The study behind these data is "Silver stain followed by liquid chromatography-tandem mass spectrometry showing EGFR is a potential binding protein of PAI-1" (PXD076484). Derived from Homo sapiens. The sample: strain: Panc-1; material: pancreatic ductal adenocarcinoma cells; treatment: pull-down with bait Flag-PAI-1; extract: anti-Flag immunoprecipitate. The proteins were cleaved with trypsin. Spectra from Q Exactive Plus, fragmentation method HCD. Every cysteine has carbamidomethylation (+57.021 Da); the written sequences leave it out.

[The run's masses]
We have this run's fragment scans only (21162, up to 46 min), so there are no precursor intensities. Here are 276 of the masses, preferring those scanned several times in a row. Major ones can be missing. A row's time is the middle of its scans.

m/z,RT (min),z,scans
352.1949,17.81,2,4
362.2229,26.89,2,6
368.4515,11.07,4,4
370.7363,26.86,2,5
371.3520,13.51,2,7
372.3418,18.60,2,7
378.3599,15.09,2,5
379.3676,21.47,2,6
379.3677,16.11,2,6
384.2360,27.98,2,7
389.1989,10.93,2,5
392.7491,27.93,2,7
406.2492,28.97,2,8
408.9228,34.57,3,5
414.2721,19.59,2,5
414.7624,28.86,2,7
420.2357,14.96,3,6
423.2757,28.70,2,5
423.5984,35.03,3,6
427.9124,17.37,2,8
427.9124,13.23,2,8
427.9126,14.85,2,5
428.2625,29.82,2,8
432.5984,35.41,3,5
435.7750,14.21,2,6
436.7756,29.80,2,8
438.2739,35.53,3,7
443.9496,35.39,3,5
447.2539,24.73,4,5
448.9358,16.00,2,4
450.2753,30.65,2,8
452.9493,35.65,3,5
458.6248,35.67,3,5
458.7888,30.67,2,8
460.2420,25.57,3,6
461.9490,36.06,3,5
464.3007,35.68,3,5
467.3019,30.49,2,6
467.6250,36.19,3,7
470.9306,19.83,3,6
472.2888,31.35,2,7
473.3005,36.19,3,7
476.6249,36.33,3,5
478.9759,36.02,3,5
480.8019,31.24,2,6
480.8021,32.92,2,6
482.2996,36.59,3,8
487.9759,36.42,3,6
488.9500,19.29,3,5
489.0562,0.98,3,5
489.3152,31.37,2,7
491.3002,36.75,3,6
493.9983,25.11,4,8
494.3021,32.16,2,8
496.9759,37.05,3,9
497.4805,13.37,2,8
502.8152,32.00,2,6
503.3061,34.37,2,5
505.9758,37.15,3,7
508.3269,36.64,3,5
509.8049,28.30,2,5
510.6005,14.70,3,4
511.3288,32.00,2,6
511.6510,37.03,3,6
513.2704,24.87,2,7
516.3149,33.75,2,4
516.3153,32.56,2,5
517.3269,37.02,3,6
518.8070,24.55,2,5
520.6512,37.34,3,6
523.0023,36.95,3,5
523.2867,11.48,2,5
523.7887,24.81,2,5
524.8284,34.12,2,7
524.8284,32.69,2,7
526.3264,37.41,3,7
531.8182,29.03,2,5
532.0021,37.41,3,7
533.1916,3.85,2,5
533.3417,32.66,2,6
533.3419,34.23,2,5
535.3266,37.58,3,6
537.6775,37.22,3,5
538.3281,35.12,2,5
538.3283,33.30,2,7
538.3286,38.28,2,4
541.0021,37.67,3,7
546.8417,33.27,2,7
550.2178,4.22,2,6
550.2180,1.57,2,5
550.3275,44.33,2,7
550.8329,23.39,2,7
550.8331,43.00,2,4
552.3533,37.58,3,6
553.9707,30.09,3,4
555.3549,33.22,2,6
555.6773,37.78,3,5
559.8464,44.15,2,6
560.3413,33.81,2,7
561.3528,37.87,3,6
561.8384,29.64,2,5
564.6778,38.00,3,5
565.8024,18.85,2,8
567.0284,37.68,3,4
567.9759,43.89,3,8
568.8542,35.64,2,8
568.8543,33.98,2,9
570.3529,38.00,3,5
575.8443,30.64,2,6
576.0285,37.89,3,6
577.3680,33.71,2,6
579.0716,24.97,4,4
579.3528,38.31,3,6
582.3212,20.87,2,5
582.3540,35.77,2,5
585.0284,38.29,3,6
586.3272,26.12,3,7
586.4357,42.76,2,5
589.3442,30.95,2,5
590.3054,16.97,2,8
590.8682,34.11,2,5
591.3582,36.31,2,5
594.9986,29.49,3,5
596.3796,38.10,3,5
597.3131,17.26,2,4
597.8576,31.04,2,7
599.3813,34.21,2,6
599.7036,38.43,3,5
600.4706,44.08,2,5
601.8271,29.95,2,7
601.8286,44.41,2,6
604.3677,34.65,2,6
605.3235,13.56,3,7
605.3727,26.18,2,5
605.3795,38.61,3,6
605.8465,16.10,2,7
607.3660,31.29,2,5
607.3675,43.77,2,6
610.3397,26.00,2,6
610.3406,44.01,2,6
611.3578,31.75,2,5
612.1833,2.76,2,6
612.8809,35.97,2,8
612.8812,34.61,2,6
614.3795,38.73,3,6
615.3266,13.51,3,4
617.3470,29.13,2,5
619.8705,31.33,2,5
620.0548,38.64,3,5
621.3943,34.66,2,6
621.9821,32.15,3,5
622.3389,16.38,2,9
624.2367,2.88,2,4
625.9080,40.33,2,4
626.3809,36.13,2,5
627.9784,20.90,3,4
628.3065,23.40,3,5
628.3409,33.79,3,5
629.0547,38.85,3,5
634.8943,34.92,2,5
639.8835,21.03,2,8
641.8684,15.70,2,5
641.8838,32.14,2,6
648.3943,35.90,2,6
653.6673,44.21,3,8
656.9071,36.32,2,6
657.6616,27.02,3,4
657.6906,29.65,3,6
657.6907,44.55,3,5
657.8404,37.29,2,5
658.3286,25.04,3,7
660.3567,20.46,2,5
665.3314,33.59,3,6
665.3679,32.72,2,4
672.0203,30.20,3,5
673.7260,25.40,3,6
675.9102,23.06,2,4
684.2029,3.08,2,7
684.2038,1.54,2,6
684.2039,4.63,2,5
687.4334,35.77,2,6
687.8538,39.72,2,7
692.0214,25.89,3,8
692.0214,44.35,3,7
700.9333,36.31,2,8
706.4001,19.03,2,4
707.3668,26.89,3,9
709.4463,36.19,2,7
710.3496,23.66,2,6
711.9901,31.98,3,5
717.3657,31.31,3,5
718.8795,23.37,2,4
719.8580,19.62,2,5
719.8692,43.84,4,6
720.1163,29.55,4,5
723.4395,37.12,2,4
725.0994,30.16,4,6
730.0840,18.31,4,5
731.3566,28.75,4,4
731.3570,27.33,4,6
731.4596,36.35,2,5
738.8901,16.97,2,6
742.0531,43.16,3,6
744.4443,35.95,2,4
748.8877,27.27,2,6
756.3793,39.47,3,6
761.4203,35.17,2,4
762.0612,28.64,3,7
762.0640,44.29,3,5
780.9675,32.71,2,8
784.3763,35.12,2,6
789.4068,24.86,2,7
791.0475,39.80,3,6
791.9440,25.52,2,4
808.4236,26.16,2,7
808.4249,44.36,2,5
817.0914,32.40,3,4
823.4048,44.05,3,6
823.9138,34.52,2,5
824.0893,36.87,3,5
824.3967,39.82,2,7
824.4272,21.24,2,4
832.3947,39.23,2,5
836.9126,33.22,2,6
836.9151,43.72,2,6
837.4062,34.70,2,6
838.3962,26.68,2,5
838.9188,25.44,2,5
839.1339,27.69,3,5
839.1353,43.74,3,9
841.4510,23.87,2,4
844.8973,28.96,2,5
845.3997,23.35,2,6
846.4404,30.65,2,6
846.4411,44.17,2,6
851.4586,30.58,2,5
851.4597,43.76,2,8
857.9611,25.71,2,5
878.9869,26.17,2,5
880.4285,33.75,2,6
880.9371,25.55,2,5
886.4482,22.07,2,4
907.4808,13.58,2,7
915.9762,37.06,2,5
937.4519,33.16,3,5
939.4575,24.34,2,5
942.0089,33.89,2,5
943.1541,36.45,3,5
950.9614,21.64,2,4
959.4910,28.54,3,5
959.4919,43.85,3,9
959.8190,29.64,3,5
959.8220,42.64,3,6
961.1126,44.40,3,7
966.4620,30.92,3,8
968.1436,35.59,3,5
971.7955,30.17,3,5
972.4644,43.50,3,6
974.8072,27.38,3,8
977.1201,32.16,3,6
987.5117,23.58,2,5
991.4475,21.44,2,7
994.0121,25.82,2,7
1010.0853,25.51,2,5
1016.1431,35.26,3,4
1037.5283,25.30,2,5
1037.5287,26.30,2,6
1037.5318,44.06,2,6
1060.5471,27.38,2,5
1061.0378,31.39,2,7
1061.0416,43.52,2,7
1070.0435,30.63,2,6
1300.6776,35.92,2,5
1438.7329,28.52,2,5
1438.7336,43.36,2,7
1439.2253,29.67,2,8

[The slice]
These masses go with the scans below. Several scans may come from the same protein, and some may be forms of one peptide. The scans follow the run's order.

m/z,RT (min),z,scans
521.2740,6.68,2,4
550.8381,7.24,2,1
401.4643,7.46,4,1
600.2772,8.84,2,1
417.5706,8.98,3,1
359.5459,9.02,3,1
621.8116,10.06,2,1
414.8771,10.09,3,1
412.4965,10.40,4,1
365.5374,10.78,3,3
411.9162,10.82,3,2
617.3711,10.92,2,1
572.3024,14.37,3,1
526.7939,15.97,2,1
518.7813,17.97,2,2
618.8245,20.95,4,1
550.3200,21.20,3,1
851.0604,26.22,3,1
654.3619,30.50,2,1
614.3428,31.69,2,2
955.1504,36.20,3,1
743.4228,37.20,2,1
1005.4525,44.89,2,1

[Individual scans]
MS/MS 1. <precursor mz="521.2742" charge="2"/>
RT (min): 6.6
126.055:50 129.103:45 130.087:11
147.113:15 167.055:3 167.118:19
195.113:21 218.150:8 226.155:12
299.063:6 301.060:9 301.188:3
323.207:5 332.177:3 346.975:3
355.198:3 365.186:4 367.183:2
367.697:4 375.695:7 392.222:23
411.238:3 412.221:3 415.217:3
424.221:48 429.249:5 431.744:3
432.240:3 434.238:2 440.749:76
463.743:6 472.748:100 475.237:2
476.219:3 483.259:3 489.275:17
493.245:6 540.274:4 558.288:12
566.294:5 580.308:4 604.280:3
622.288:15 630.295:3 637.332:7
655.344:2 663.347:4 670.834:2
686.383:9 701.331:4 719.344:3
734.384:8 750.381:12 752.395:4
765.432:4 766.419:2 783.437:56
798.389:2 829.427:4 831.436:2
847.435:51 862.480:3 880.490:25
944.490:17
Best hit: PPPKEQM[+15.9949]AK [99%]
What each peak is:
  129.103 y1-H2O
  130.087 y1-NH3
  147.113 y1
  167.118 a2
  195.113 b2
  218.150 y2
  226.155 internal-PK
  301.188 y3-CH4SO
  323.207 internal-PPK
  355.198 internal-PKE
  365.186 y3
  367.183 y6-NH3++
  375.695 y6++
  392.222 y7-CH4SO++
  415.217 y7-H2O++
  424.221 y7++
  429.249 y4-CH4SO
  440.749 y8-CH4SO++
  463.743 y8-H2O++
  472.748 y8++
  475.237 y4-H2O
  476.219 y4-NH3
  483.259 internal-PKEQ
  489.275 p-CH4SO++
  493.245 y4
  558.288 y5-CH4SO
  580.308 internal-PPKEQ
  604.280 y5-H2O
  622.288 y5
  630.295 internal-PKEQM[+15.9949]
  686.383 y6-CH4SO
  701.331 internal-PKEQM[+15.9949]A
  750.381 y6
  783.437 y7-CH4SO
  829.427 y7-H2O
  831.436 b8-CH4SO
  847.435 y7
  880.490 y8-CH4SO
  944.490 y8

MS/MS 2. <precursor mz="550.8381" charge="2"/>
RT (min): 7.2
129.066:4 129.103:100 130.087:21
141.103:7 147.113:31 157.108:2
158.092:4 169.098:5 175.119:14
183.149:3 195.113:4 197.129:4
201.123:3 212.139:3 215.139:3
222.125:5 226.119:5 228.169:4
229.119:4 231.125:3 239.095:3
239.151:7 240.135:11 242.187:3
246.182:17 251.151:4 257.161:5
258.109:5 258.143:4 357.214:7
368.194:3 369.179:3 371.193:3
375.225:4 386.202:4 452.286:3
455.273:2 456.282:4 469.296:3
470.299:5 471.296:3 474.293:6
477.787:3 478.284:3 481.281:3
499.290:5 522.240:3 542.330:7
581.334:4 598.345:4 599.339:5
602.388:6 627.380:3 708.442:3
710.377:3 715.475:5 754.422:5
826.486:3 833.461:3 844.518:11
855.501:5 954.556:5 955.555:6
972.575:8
Best hit: KQEIKVEVK [99%]
What each peak is:
  129.103 y1-H2O
  130.087 y1-NH3
  147.113 y1
  201.123 internal-VE-CO
  228.169 y2-H2O
  229.119 internal-VE
  239.151 b2-H2O
  240.135 b2-NH3
  242.187 internal-IK
  246.182 y2
  257.161 b2
  258.109 internal-QE
  357.214 y3-H2O
  368.194 b3-H2O
  369.179 b3-NH3
  371.193 internal-QEI
  375.225 y3
  386.202 b3
  456.282 y4-H2O
  470.299 internal-EIKV
  471.296 a4
  474.293 y4
  477.787 b8++
  478.284 y8-NH3++
  481.281 b4-H2O
  499.290 b4
  542.330 p-NH3++
  602.388 y5
  627.380 b5
  708.442 b6-H2O
  715.475 y6
  844.518 y7
  855.501 b7
  954.556 b8
  955.555 y8-NH3
  972.575 y8

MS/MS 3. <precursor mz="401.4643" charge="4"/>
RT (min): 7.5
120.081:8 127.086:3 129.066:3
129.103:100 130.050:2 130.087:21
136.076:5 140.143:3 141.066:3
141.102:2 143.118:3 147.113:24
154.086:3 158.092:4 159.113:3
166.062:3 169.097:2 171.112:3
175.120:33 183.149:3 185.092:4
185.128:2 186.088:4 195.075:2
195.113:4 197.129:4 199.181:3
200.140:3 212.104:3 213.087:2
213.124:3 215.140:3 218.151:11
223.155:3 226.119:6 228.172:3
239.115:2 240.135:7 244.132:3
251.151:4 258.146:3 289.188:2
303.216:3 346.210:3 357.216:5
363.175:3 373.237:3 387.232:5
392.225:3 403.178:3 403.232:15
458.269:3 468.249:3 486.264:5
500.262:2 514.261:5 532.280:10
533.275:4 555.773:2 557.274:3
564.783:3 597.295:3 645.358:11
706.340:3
Best hit: VKETQEDKLEGGAAK [99%]
What each peak is:
  129.103 y1-H2O
  130.087 y1-NH3
  147.113 y1
  186.088 internal-GGA
  200.140 y2-H2O
  218.151 y2
  228.172 b2
  289.188 y3
  346.210 y4
  357.216 b3
  387.232 y8++
  403.232 y5
  458.269 b4
  500.262 y10-H2O++
  514.261 y6-H2O
  532.280 y6
  564.783 y11-NH3++
  645.358 y7

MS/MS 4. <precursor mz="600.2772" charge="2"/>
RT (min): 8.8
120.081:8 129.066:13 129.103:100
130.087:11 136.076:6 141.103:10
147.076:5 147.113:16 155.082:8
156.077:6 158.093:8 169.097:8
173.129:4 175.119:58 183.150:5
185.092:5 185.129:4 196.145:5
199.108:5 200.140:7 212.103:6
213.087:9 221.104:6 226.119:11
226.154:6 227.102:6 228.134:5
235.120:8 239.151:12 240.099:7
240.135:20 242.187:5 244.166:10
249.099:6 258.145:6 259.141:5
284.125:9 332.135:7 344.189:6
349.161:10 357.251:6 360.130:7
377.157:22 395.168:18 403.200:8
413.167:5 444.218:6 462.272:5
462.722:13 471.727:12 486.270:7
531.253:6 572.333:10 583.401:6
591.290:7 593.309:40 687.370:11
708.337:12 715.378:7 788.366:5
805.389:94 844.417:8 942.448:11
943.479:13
Best hit: EQHPDMSVTR [99%]
What each peak is:
  158.093 y1-NH3
  175.119 y1
  185.092 internal-PD-CO
  213.087 internal-PD
  235.120 internal-HP
  240.099 b2-H2O
  259.141 y2-NH3
  377.157 b3-H2O
  395.168 b3
  403.200 y7++
  413.167 b7++
  462.272 y4
  462.722 y8-H2O++
  471.727 y8++
  593.309 y5
  708.337 y6
  788.366 y7-NH3
  805.389 y7
  942.448 y8

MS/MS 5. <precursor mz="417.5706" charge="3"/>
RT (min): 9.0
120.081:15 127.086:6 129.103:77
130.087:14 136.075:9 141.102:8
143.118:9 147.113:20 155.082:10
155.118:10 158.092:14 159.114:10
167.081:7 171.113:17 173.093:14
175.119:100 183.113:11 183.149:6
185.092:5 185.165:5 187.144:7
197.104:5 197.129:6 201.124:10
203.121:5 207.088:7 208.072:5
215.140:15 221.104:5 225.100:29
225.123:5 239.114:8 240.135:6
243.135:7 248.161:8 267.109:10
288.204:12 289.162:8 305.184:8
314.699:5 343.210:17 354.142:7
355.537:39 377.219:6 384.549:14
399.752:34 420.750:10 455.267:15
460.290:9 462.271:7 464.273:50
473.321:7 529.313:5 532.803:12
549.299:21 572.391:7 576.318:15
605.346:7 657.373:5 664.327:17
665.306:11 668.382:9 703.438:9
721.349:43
Best hit: VSHELGPSLRR [99%]
What each peak is:
  158.092 y1-NH3
  159.114 a2
  175.119 y1
  314.699 y5++
  343.210 y6++
  354.142 internal-SHE
  355.537 y9+++
  384.549 y10+++
  399.752 y7++
  455.267 y8-H2O++
  464.273 y8++
  532.803 y9++
  576.318 y10++
  668.382 y6-NH3

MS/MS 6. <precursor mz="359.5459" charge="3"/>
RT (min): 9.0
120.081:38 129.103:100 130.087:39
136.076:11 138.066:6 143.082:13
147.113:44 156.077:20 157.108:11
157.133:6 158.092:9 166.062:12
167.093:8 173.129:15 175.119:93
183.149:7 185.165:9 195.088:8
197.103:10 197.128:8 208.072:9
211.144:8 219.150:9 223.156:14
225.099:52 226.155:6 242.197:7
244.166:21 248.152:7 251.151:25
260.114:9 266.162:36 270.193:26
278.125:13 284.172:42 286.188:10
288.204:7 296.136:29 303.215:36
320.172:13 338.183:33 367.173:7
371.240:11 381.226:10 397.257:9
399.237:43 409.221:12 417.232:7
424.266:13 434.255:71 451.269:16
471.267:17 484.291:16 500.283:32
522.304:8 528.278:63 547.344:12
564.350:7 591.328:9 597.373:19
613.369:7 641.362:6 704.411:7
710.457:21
Best hit: AASHLLSIHK [99%]
What each peak is:
  129.103 y1-H2O
  130.087 y1-NH3
  143.082 b2
  147.113 y1
  266.162 y2-H2O
  284.172 y2
  367.173 b4
  397.257 y3
  424.266 y7++
  484.291 y4
  597.373 y5
  710.457 y6

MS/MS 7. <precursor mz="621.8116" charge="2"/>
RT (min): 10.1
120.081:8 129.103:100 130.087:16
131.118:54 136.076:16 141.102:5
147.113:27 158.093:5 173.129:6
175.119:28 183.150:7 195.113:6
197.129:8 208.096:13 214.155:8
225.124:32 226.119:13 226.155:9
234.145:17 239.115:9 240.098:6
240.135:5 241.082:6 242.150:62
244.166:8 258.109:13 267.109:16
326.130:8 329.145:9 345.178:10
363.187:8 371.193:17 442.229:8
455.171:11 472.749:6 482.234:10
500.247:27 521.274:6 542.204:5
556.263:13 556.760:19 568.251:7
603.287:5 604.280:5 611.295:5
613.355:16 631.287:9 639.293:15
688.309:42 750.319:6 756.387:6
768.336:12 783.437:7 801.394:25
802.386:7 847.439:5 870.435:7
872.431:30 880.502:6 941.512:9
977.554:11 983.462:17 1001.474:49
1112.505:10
Best hit: LQEALGMHESK [99%]
What each peak is:
  129.103 y1-H2O
  130.087 y1-NH3
  147.113 y1
  214.155 a2
  225.124 b2-NH3
  234.145 y2
  239.115 internal-HE-CO
  240.098 internal-QE-H2O
  242.150 b2
  258.109 internal-QE
  267.109 internal-HE
  326.130 internal-GMH
  329.145 internal-QEA
  345.178 y3-H2O
  363.187 y3
  371.193 b3
  442.229 b4
  455.171 internal-GMHE
  482.234 y4-H2O
  500.247 y4
  556.263 y10-H2O++
  556.760 y10-NH3++
  631.287 y5
  688.309 y6
  801.394 y7
  872.431 y8
  983.462 y9-H2O
  1001.474 y9
  1112.505 y10-NH3

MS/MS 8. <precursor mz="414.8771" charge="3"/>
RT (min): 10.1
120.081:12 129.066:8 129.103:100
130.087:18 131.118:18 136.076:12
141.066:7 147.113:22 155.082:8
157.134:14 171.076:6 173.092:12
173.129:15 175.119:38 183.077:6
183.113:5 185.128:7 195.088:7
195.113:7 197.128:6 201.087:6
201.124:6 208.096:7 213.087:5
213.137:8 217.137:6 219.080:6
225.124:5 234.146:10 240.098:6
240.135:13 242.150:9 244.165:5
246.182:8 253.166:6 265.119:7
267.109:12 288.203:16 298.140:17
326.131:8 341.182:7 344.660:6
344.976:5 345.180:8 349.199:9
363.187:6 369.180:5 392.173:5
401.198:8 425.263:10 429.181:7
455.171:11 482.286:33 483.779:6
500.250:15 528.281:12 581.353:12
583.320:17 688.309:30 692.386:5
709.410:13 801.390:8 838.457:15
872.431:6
The same neutral mass as scan 7, at another charge and at about the same time. Shared peaks include scan 7's b2, y1, y2, y3, y4, y6, y7 and y8.
Best hit: LQEALGMHESK [99%]
What each peak is:
  129.103 y1-H2O
  130.087 y1-NH3
  147.113 y1
  173.092 y3-H2O++
  225.124 b2-NH3
  234.146 y2
  242.150 b2
  326.131 internal-GMH
  344.660 y6++
  345.180 y3-H2O
  363.187 y3
  401.198 y7++
  455.171 internal-GMHE
  500.250 y4
  688.309 y6
  801.390 y7
  872.431 y8
Probable co-eluting peptide: KADMLEKEQVGHIR (4+, m/z 414.22): y1 175.119, y2 288.203, y3 425.263, y4 482.286, y5 581.353, y6 709.410, y7 838.457

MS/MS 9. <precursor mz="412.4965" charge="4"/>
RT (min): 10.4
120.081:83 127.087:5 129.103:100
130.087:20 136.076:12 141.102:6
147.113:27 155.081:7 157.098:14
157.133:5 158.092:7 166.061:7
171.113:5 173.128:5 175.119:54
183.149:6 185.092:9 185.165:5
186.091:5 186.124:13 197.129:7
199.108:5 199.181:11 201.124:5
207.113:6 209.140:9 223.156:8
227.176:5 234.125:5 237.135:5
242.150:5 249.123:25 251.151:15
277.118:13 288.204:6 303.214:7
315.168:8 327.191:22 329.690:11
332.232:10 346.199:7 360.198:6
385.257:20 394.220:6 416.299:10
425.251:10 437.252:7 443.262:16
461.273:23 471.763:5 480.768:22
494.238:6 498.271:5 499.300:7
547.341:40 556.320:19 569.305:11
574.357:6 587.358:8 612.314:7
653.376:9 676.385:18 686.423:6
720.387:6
Best hit: SPTKAPHLQLIEGKK [99%]
What each peak is:
  129.103 y1-H2O
  130.087 y1-NH3
  147.113 y1
  157.098 a2
  185.092 b2
  199.108 b4-NH3++
  332.232 y3
  360.198 b7++
  443.262 y4-H2O
  461.273 y4
  471.763 b9-H2O++
  480.768 b9++
  574.357 y5

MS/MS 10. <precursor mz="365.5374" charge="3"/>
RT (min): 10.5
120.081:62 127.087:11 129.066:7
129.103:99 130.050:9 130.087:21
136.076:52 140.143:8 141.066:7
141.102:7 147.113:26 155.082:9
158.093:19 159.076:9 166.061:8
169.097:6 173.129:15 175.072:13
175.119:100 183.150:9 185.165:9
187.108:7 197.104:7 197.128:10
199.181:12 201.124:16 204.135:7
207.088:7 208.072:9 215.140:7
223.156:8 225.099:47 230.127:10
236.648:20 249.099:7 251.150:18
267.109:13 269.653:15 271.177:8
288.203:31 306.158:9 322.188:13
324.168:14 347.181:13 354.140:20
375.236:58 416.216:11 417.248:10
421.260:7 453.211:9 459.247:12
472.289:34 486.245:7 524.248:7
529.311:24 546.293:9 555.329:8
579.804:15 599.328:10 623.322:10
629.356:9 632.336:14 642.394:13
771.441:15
Best hit: VSHELGPSLR [99%]
What each peak is:
  158.093 y1-NH3
  169.097 b2-H2O
  175.119 y1
  187.108 b2
  236.648 y4++
  271.177 y2-NH3
  288.203 y2
  306.158 b3-H2O
  324.168 b3
  354.140 internal-SHE
  375.236 y3
  453.211 b4
  472.289 y4
  529.311 y5
  623.322 b6
  642.394 y6
  771.441 y7

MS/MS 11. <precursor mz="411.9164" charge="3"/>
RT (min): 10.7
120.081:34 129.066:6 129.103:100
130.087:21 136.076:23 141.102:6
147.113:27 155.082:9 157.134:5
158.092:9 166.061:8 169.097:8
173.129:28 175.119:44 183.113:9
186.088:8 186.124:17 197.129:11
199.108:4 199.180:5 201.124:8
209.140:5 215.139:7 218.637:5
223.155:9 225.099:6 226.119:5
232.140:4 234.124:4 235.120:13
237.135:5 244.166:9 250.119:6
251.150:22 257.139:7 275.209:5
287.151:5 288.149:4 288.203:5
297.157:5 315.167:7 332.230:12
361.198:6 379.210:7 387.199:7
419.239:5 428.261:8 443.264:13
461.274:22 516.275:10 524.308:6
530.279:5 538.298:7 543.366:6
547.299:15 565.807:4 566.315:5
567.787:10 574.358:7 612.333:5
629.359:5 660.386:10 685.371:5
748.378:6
Compared with scan 9, this peptide measures about 413.23 Da lighter. Shared peaks include scan 9's y1, y3, y4 and y5.
Best hit: APHLQLIEGKK [99%]
What each peak is:
  129.103 y1-H2O
  130.087 y1-NH3
  141.102 a2
  147.113 y1
  169.097 b2
  275.209 y2
  288.149 b3-H2O
  297.157 internal-EGK-H2O
  315.167 internal-EGK
  332.230 y3
  379.210 internal-HLQ
  419.239 b4
  443.264 y4-H2O
  461.274 y4
  530.279 b5-NH3
  547.299 b5
  574.358 y5
  660.386 b6

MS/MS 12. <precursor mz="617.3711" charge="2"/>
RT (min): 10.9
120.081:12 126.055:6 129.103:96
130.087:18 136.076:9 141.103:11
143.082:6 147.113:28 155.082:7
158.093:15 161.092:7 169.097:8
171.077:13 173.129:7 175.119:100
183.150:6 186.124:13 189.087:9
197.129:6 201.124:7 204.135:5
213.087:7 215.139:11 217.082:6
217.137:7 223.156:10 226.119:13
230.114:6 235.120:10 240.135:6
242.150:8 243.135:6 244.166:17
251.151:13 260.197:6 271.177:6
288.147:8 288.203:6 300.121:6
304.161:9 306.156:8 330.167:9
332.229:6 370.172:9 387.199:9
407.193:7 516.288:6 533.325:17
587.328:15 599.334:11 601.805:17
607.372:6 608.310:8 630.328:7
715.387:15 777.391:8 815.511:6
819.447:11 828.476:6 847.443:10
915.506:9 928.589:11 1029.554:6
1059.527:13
Same neutral mass as scan 11, in a different charge state and at about the same time. Shared peaks include scan 11's b2, y1 and y3.
Best hit: APHLQLIEGKK [98%]
What each peak is:
  129.103 y1-H2O
  130.087 y1-NH3
  141.103 a2
  147.113 y1
  169.097 b2
  288.147 b3-H2O
  306.156 b3
  332.229 y3
  533.325 y9++
  928.589 y8
Probable co-eluting peptide: STESLQANVQR (2+, m/z 616.82): y1 175.119, b2 189.087, y4 516.288, y5 587.328, y6 715.387, y8 915.506

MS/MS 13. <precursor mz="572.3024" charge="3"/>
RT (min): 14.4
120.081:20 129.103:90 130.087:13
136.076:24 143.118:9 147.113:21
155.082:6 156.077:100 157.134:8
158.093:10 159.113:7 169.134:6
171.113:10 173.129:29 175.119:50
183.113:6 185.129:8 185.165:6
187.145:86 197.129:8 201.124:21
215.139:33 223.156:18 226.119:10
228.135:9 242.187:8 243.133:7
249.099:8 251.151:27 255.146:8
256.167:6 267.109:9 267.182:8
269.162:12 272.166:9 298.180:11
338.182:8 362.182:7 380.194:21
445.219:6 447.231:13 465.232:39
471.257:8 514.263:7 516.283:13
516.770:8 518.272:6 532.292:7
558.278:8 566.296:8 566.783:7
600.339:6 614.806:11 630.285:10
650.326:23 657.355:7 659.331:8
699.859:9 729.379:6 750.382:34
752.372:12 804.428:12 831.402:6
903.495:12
Best hit: TITVALADGGRPDNTGR isolated at M+1 [90%]
What each peak is:
  158.093 y1-NH3
  175.119 y1
  187.145 a2
  197.129 b2-H2O
  215.139 b2
  256.167 internal-ALA
  298.180 b3-H2O
  447.231 y4
  465.232 y9++
  566.296 p-NH3+++
  614.806 y12++
  650.326 y13++
  699.859 y14++
  750.382 y15++

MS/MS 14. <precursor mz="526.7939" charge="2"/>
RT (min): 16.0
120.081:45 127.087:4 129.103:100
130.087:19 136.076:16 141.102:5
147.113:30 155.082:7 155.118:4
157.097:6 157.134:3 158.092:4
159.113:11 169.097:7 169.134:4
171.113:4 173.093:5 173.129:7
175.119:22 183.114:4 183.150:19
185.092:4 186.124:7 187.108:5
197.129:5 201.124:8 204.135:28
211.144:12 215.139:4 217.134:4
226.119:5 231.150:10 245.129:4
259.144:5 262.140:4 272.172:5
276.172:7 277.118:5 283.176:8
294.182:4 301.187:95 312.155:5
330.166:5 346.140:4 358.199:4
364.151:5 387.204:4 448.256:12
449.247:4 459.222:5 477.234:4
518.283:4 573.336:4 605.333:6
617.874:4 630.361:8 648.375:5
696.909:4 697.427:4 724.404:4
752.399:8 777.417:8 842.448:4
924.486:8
Best hit: KFESLFPGK [99%]
What each peak is:
  120.081 imm(F)
  127.087 internal-PG-CO
  129.103 y1-H2O
  130.087 y1-NH3
  147.113 y1
  155.082 internal-PG
  173.129 internal-SL-CO
  183.114 internal-SL-H2O
  186.124 y2-H2O
  187.108 y2-NH3
  201.124 internal-SL
  204.135 y2
  217.134 internal-FP-CO
  245.129 internal-FP
  259.144 b2-NH3
  276.172 b2
  277.118 internal-FE
  283.176 y3-H2O
  301.187 y3
  312.155 internal-ESL-H2O
  330.166 internal-ESL
  346.140 internal-FES-H2O
  364.151 internal-FES
  387.204 b3-H2O
  448.256 y4
  477.234 internal-FESL
  518.283 p-NH3++
  605.333 b5
  630.361 y6-H2O
  648.375 y6
  724.404 a6
  752.399 b6
  777.417 y7
  924.486 y8

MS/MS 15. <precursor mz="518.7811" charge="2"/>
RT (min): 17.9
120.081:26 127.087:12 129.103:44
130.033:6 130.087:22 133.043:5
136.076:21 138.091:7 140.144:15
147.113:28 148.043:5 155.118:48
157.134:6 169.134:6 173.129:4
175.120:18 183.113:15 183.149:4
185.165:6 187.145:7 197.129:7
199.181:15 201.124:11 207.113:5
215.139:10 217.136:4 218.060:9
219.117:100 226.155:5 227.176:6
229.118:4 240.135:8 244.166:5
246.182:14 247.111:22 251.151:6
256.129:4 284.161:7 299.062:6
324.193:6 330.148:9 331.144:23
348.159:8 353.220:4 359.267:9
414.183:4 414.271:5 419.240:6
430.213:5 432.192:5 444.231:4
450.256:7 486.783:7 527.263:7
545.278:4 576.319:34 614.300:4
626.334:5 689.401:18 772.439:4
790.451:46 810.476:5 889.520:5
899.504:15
Best hit: M[+15.9949]VTLGCLVK [99%]
What each peak is:
  129.103 y1-H2O
  130.087 y1-NH3
  133.043 imm(C(cam))
  147.113 y1
  173.129 internal-VT-CO
  183.113 b2-CH4SO
  187.145 internal-TL-CO
  197.129 internal-TL-H2O
  201.124 internal-VT
  215.139 internal-TL
  218.060 internal-GC
  219.117 a2
  246.182 y2
  247.111 b2
  284.161 b3-CH4SO
  330.148 b3-H2O
  331.144 internal-LGC
  348.159 b3
  359.267 y3
  430.213 internal-GCLV
  432.192 internal-TLGC
  444.231 internal-LGCL
  486.783 p-CH4SO++
  576.319 y5
  614.300 b6-CH4SO
  689.401 y6
  772.439 y7-H2O
  790.451 y7
  889.520 y8

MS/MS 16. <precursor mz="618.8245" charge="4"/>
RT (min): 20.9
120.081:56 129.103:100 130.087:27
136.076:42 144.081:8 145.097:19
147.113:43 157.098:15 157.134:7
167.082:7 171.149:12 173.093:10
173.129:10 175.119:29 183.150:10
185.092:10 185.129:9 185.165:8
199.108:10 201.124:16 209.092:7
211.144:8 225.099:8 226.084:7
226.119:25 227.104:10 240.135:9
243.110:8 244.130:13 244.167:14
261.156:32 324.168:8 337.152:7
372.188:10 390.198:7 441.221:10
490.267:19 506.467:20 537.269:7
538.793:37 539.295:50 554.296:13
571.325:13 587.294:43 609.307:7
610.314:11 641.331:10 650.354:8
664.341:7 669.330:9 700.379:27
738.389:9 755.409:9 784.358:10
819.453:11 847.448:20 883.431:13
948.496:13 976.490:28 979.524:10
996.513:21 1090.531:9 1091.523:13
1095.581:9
Best hit: KLQSNPSLEGVSHVIVDEVHER [90%]
What each peak is:
  175.119 y1
  226.119 internal-GVS-H2O
  244.130 internal-GVS
  324.168 internal-VSH
  441.221 y3
  490.267 b9-H2O++
  539.295 y9-H2O++
  554.296 b5-NH3
  571.325 b5
  650.354 b6-H2O
  669.330 y5
  738.389 y13++
  755.409 b7
  784.358 y6
  883.431 y7
  979.524 b9-H2O
  996.513 y8
  1095.581 y9
Probable co-eluting peptide: RAPFDLFENK (2+, m/z 618.82): y1 147.113, y2 261.156, y3 390.198, y4 537.269, b5 587.294, b6 700.379, b7 847.448, b8 976.490, b9 1090.531

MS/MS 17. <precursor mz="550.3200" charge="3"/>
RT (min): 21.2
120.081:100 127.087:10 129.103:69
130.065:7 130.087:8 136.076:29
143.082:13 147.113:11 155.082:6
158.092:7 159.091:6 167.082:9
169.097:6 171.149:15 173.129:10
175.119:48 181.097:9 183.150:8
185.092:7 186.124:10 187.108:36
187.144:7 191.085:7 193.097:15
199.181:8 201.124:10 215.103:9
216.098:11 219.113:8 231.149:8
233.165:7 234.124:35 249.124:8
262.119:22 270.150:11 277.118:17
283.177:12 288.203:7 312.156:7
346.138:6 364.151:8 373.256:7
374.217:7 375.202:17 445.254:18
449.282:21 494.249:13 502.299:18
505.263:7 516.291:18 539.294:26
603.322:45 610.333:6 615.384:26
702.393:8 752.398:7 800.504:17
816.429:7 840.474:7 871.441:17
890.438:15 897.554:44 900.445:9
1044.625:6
Relative to scan 14, this peptide measures about 596.36 Da heavier. Shared peaks include scan 14's b6. Shifted by that mass: that scan's y2 to 800.504 (y7 here), y3 to 897.554 (y8 here), y4 to 1044.625 (y9 here).
Best hit: KFESLFPGKLEVVR [99%]
What each peak is:
  120.081 imm(F)
  158.092 y1-NH3
  175.119 y1
  283.177 internal-PGK
  346.138 internal-FES-H2O
  364.151 internal-FES
  373.256 y3
  449.282 y8++
  502.299 y4
  615.384 y5
  752.398 b6
  800.504 y7
  897.554 y8
  1044.625 y9
Probable co-eluting peptide: NFILDQTNVSAAAQR (3+, m/z 549.95): b2 262.119, y3 374.217, b3 375.202, y4 445.254, y5 516.291, y6 603.322, y7 702.393, y8 816.429

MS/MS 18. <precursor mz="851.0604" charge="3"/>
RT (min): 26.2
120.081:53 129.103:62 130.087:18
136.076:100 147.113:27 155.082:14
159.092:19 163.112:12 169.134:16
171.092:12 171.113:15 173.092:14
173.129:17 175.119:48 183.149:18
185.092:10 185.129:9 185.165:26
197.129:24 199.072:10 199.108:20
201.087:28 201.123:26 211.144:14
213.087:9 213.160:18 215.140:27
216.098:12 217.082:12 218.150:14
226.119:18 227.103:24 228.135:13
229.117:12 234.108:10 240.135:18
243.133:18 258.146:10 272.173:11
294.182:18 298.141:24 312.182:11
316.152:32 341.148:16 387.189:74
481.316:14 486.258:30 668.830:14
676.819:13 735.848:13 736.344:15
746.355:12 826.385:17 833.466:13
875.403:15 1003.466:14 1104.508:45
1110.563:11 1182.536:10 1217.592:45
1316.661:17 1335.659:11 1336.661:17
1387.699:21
Best hit: unknown

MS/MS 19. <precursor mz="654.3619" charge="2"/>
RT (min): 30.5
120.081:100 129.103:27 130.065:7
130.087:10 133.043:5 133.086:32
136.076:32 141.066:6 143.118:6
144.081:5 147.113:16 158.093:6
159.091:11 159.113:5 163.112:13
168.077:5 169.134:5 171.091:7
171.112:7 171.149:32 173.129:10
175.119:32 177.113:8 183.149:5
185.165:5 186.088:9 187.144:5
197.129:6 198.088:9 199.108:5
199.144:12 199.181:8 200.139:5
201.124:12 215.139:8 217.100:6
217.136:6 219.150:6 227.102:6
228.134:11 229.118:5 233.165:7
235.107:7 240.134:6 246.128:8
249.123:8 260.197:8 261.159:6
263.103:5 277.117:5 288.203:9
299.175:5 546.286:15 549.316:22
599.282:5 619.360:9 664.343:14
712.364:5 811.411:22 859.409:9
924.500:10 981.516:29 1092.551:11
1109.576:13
Best hit: VVQGLFDNFLR [99%]
What each peak is:
  120.081 imm(F)
  143.118 internal-GL-CO
  158.093 y1-NH3
  171.112 internal-GL
  171.149 a2
  175.119 y1
  186.088 internal-QG
  199.144 b2
  200.139 internal-VQ-CO
  228.134 internal-VQ
  233.165 internal-LF-CO
  235.107 internal-FD-CO
  261.159 internal-LF
  263.103 internal-FD
  288.203 y2
  546.286 y9-H2O++
  549.316 y4
  664.343 y5
  811.411 y6
  924.500 y7
  981.516 y8
  1092.551 y9-NH3
  1109.576 y9

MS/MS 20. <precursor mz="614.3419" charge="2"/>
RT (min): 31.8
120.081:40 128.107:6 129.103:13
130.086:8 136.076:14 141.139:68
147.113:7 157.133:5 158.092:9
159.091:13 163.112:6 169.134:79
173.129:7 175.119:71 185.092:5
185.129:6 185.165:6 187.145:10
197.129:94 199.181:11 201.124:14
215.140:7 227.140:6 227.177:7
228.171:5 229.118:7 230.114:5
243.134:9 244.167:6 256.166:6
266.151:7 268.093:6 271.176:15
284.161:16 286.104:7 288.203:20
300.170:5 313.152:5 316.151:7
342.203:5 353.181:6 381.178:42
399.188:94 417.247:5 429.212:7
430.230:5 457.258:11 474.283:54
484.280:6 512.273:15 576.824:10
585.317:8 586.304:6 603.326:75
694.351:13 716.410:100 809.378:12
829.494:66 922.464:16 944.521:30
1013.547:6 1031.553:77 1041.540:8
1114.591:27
Best hit: LSQ[-17.0265]SLLELWR [65%] / LSQ[-17.0265]SLLEWLR [10%]
What each peak is for the leading candidate:
  158.092 y1-NH3
  159.091 imm(W)
  173.129 a2
  175.119 y1
  199.181 internal-LL-CO
  201.124 b2
  215.140 internal-LE-CO
  227.177 internal-LL
  243.134 internal-LE
  268.093 internal-SQ[-17.0265]S-H2O
  284.161 a3
  286.104 internal-SQ[-17.0265]S
  300.170 internal-LW
  381.178 b4-H2O
  399.188 b4
  429.212 internal-ELW
  457.258 y3-NH3
  474.283 y3
  484.280 a5
  512.273 b5
  585.317 y4-H2O
  586.304 y4-NH3
  603.326 y4
  716.410 y5
  829.494 y6
  1114.591 y9

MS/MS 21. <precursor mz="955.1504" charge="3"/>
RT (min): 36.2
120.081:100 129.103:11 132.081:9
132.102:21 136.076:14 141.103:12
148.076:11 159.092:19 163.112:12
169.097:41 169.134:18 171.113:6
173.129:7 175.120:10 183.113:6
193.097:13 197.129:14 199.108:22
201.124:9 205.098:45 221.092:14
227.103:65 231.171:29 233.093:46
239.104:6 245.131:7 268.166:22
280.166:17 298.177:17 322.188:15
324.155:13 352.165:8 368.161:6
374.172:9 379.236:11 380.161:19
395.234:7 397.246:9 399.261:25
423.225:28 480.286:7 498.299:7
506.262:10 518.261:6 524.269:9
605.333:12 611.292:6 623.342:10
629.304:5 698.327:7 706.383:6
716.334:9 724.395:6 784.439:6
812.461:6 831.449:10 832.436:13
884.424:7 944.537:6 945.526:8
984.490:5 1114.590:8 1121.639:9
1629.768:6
Best hit: unassigned

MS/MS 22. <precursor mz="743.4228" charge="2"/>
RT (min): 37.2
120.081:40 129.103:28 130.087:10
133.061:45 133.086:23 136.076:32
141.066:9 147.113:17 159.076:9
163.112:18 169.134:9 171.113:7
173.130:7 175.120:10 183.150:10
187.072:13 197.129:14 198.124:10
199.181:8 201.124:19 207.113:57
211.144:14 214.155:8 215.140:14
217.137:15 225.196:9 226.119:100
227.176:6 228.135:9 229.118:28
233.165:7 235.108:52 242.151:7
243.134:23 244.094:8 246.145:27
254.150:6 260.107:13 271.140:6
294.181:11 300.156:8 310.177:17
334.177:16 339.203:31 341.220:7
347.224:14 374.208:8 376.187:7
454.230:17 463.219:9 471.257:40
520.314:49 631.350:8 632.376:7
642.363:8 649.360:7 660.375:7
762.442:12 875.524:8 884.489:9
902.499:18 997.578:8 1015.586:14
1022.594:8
Best hit: VGLGLGYLELPQIN [90%]
What each peak is:
  129.103 a2
  133.061 y1
  136.076 imm(Y)
  228.135 y2-H2O
  229.118 y2-NH3
  246.145 y2
  334.177 internal-LGY
  339.203 internal-LPQ
  341.220 internal-GLGL
  374.208 y3
  454.230 y4-NH3
  463.219 internal-GYLE
  471.257 y4
  632.376 a7
  642.363 b7-H2O
  660.375 b7
  884.489 b9-H2O
  902.499 b9
  997.578 b10-H2O
  1015.586 b10

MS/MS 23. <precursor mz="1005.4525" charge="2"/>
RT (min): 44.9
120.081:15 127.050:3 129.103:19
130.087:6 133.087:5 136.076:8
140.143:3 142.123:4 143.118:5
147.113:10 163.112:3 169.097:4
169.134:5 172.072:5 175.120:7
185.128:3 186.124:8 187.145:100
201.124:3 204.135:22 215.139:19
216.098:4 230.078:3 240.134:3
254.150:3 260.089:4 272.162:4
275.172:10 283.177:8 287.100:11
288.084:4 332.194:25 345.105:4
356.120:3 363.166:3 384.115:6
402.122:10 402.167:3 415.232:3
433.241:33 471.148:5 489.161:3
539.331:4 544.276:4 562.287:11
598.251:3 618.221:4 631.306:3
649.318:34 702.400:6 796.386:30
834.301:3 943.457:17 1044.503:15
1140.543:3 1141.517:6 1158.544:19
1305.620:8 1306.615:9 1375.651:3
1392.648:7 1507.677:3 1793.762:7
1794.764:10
Best hit: none found

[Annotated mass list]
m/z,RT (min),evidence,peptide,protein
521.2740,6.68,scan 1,PPPKEQM[+15.9949]AK,-
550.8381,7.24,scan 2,KQEIKVEVK,EPB41L2
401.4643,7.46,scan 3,VKETQEDKLEGGAAK,EPB41L2
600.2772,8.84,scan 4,EQHPDMSVTR,EPB41L2
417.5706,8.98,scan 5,VSHELGPSLRR,DHX30
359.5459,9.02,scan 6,AASHLLSIHK,GEMIN5
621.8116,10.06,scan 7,LQEALGMHESK,DHX30
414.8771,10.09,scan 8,LQEALGMHESK,DHX30
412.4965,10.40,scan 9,SPTKAPHLQLIEGKK,EPB41L2
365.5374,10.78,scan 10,VSHELGPSLR,DHX30
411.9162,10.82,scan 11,APHLQLIEGKK,EPB41L2
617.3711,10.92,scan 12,APHLQLIEGKK,EPB41L2
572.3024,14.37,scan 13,TITVALADGGRPDNTGR isolated at M+1,-
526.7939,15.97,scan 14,KFESLFPGK,FLII
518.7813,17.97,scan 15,M[+15.9949]VTLGCLVK,-
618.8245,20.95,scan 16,KLQSNPSLEGVSHVIVDEVHER,DHX30
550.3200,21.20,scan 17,KFESLFPGKLEVVR,FLII
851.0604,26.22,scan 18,unlabelled,-
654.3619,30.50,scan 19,VVQGLFDNFLR,CHTF18
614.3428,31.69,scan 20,LSQ[-17.0265]SLLELWR (uncertain),"DHX30, if the peptide is right"
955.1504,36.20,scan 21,unlabelled,-
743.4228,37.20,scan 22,VGLGLGYLELPQIN,FLII
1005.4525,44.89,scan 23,unlabelled,-

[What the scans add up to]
- Scans 2, 3, 4, 9, 11 and 12: 5 peptides of Band 4.1-like protein 2 (EPB41L2, O43491). These scans cover residues 136-144, 177-191, 598-612 and 981-990 of its 1005 residues.
- Scans 5, 7, 8, 10 and 16: 4 peptides of ATP-dependent RNA helicase DHX30 (DHX30, Q7L2E3). These scans cover residues 503-513, 543-564 and 688-698 of its 1194 residues. Scan 20 may belong here too.
- Scans 14, 17 and 22: 3 peptides of Protein flightless-1 homolog (FLII, Q13045). These scans cover residues 731-744 and 1007-1020 of its 1269 residues.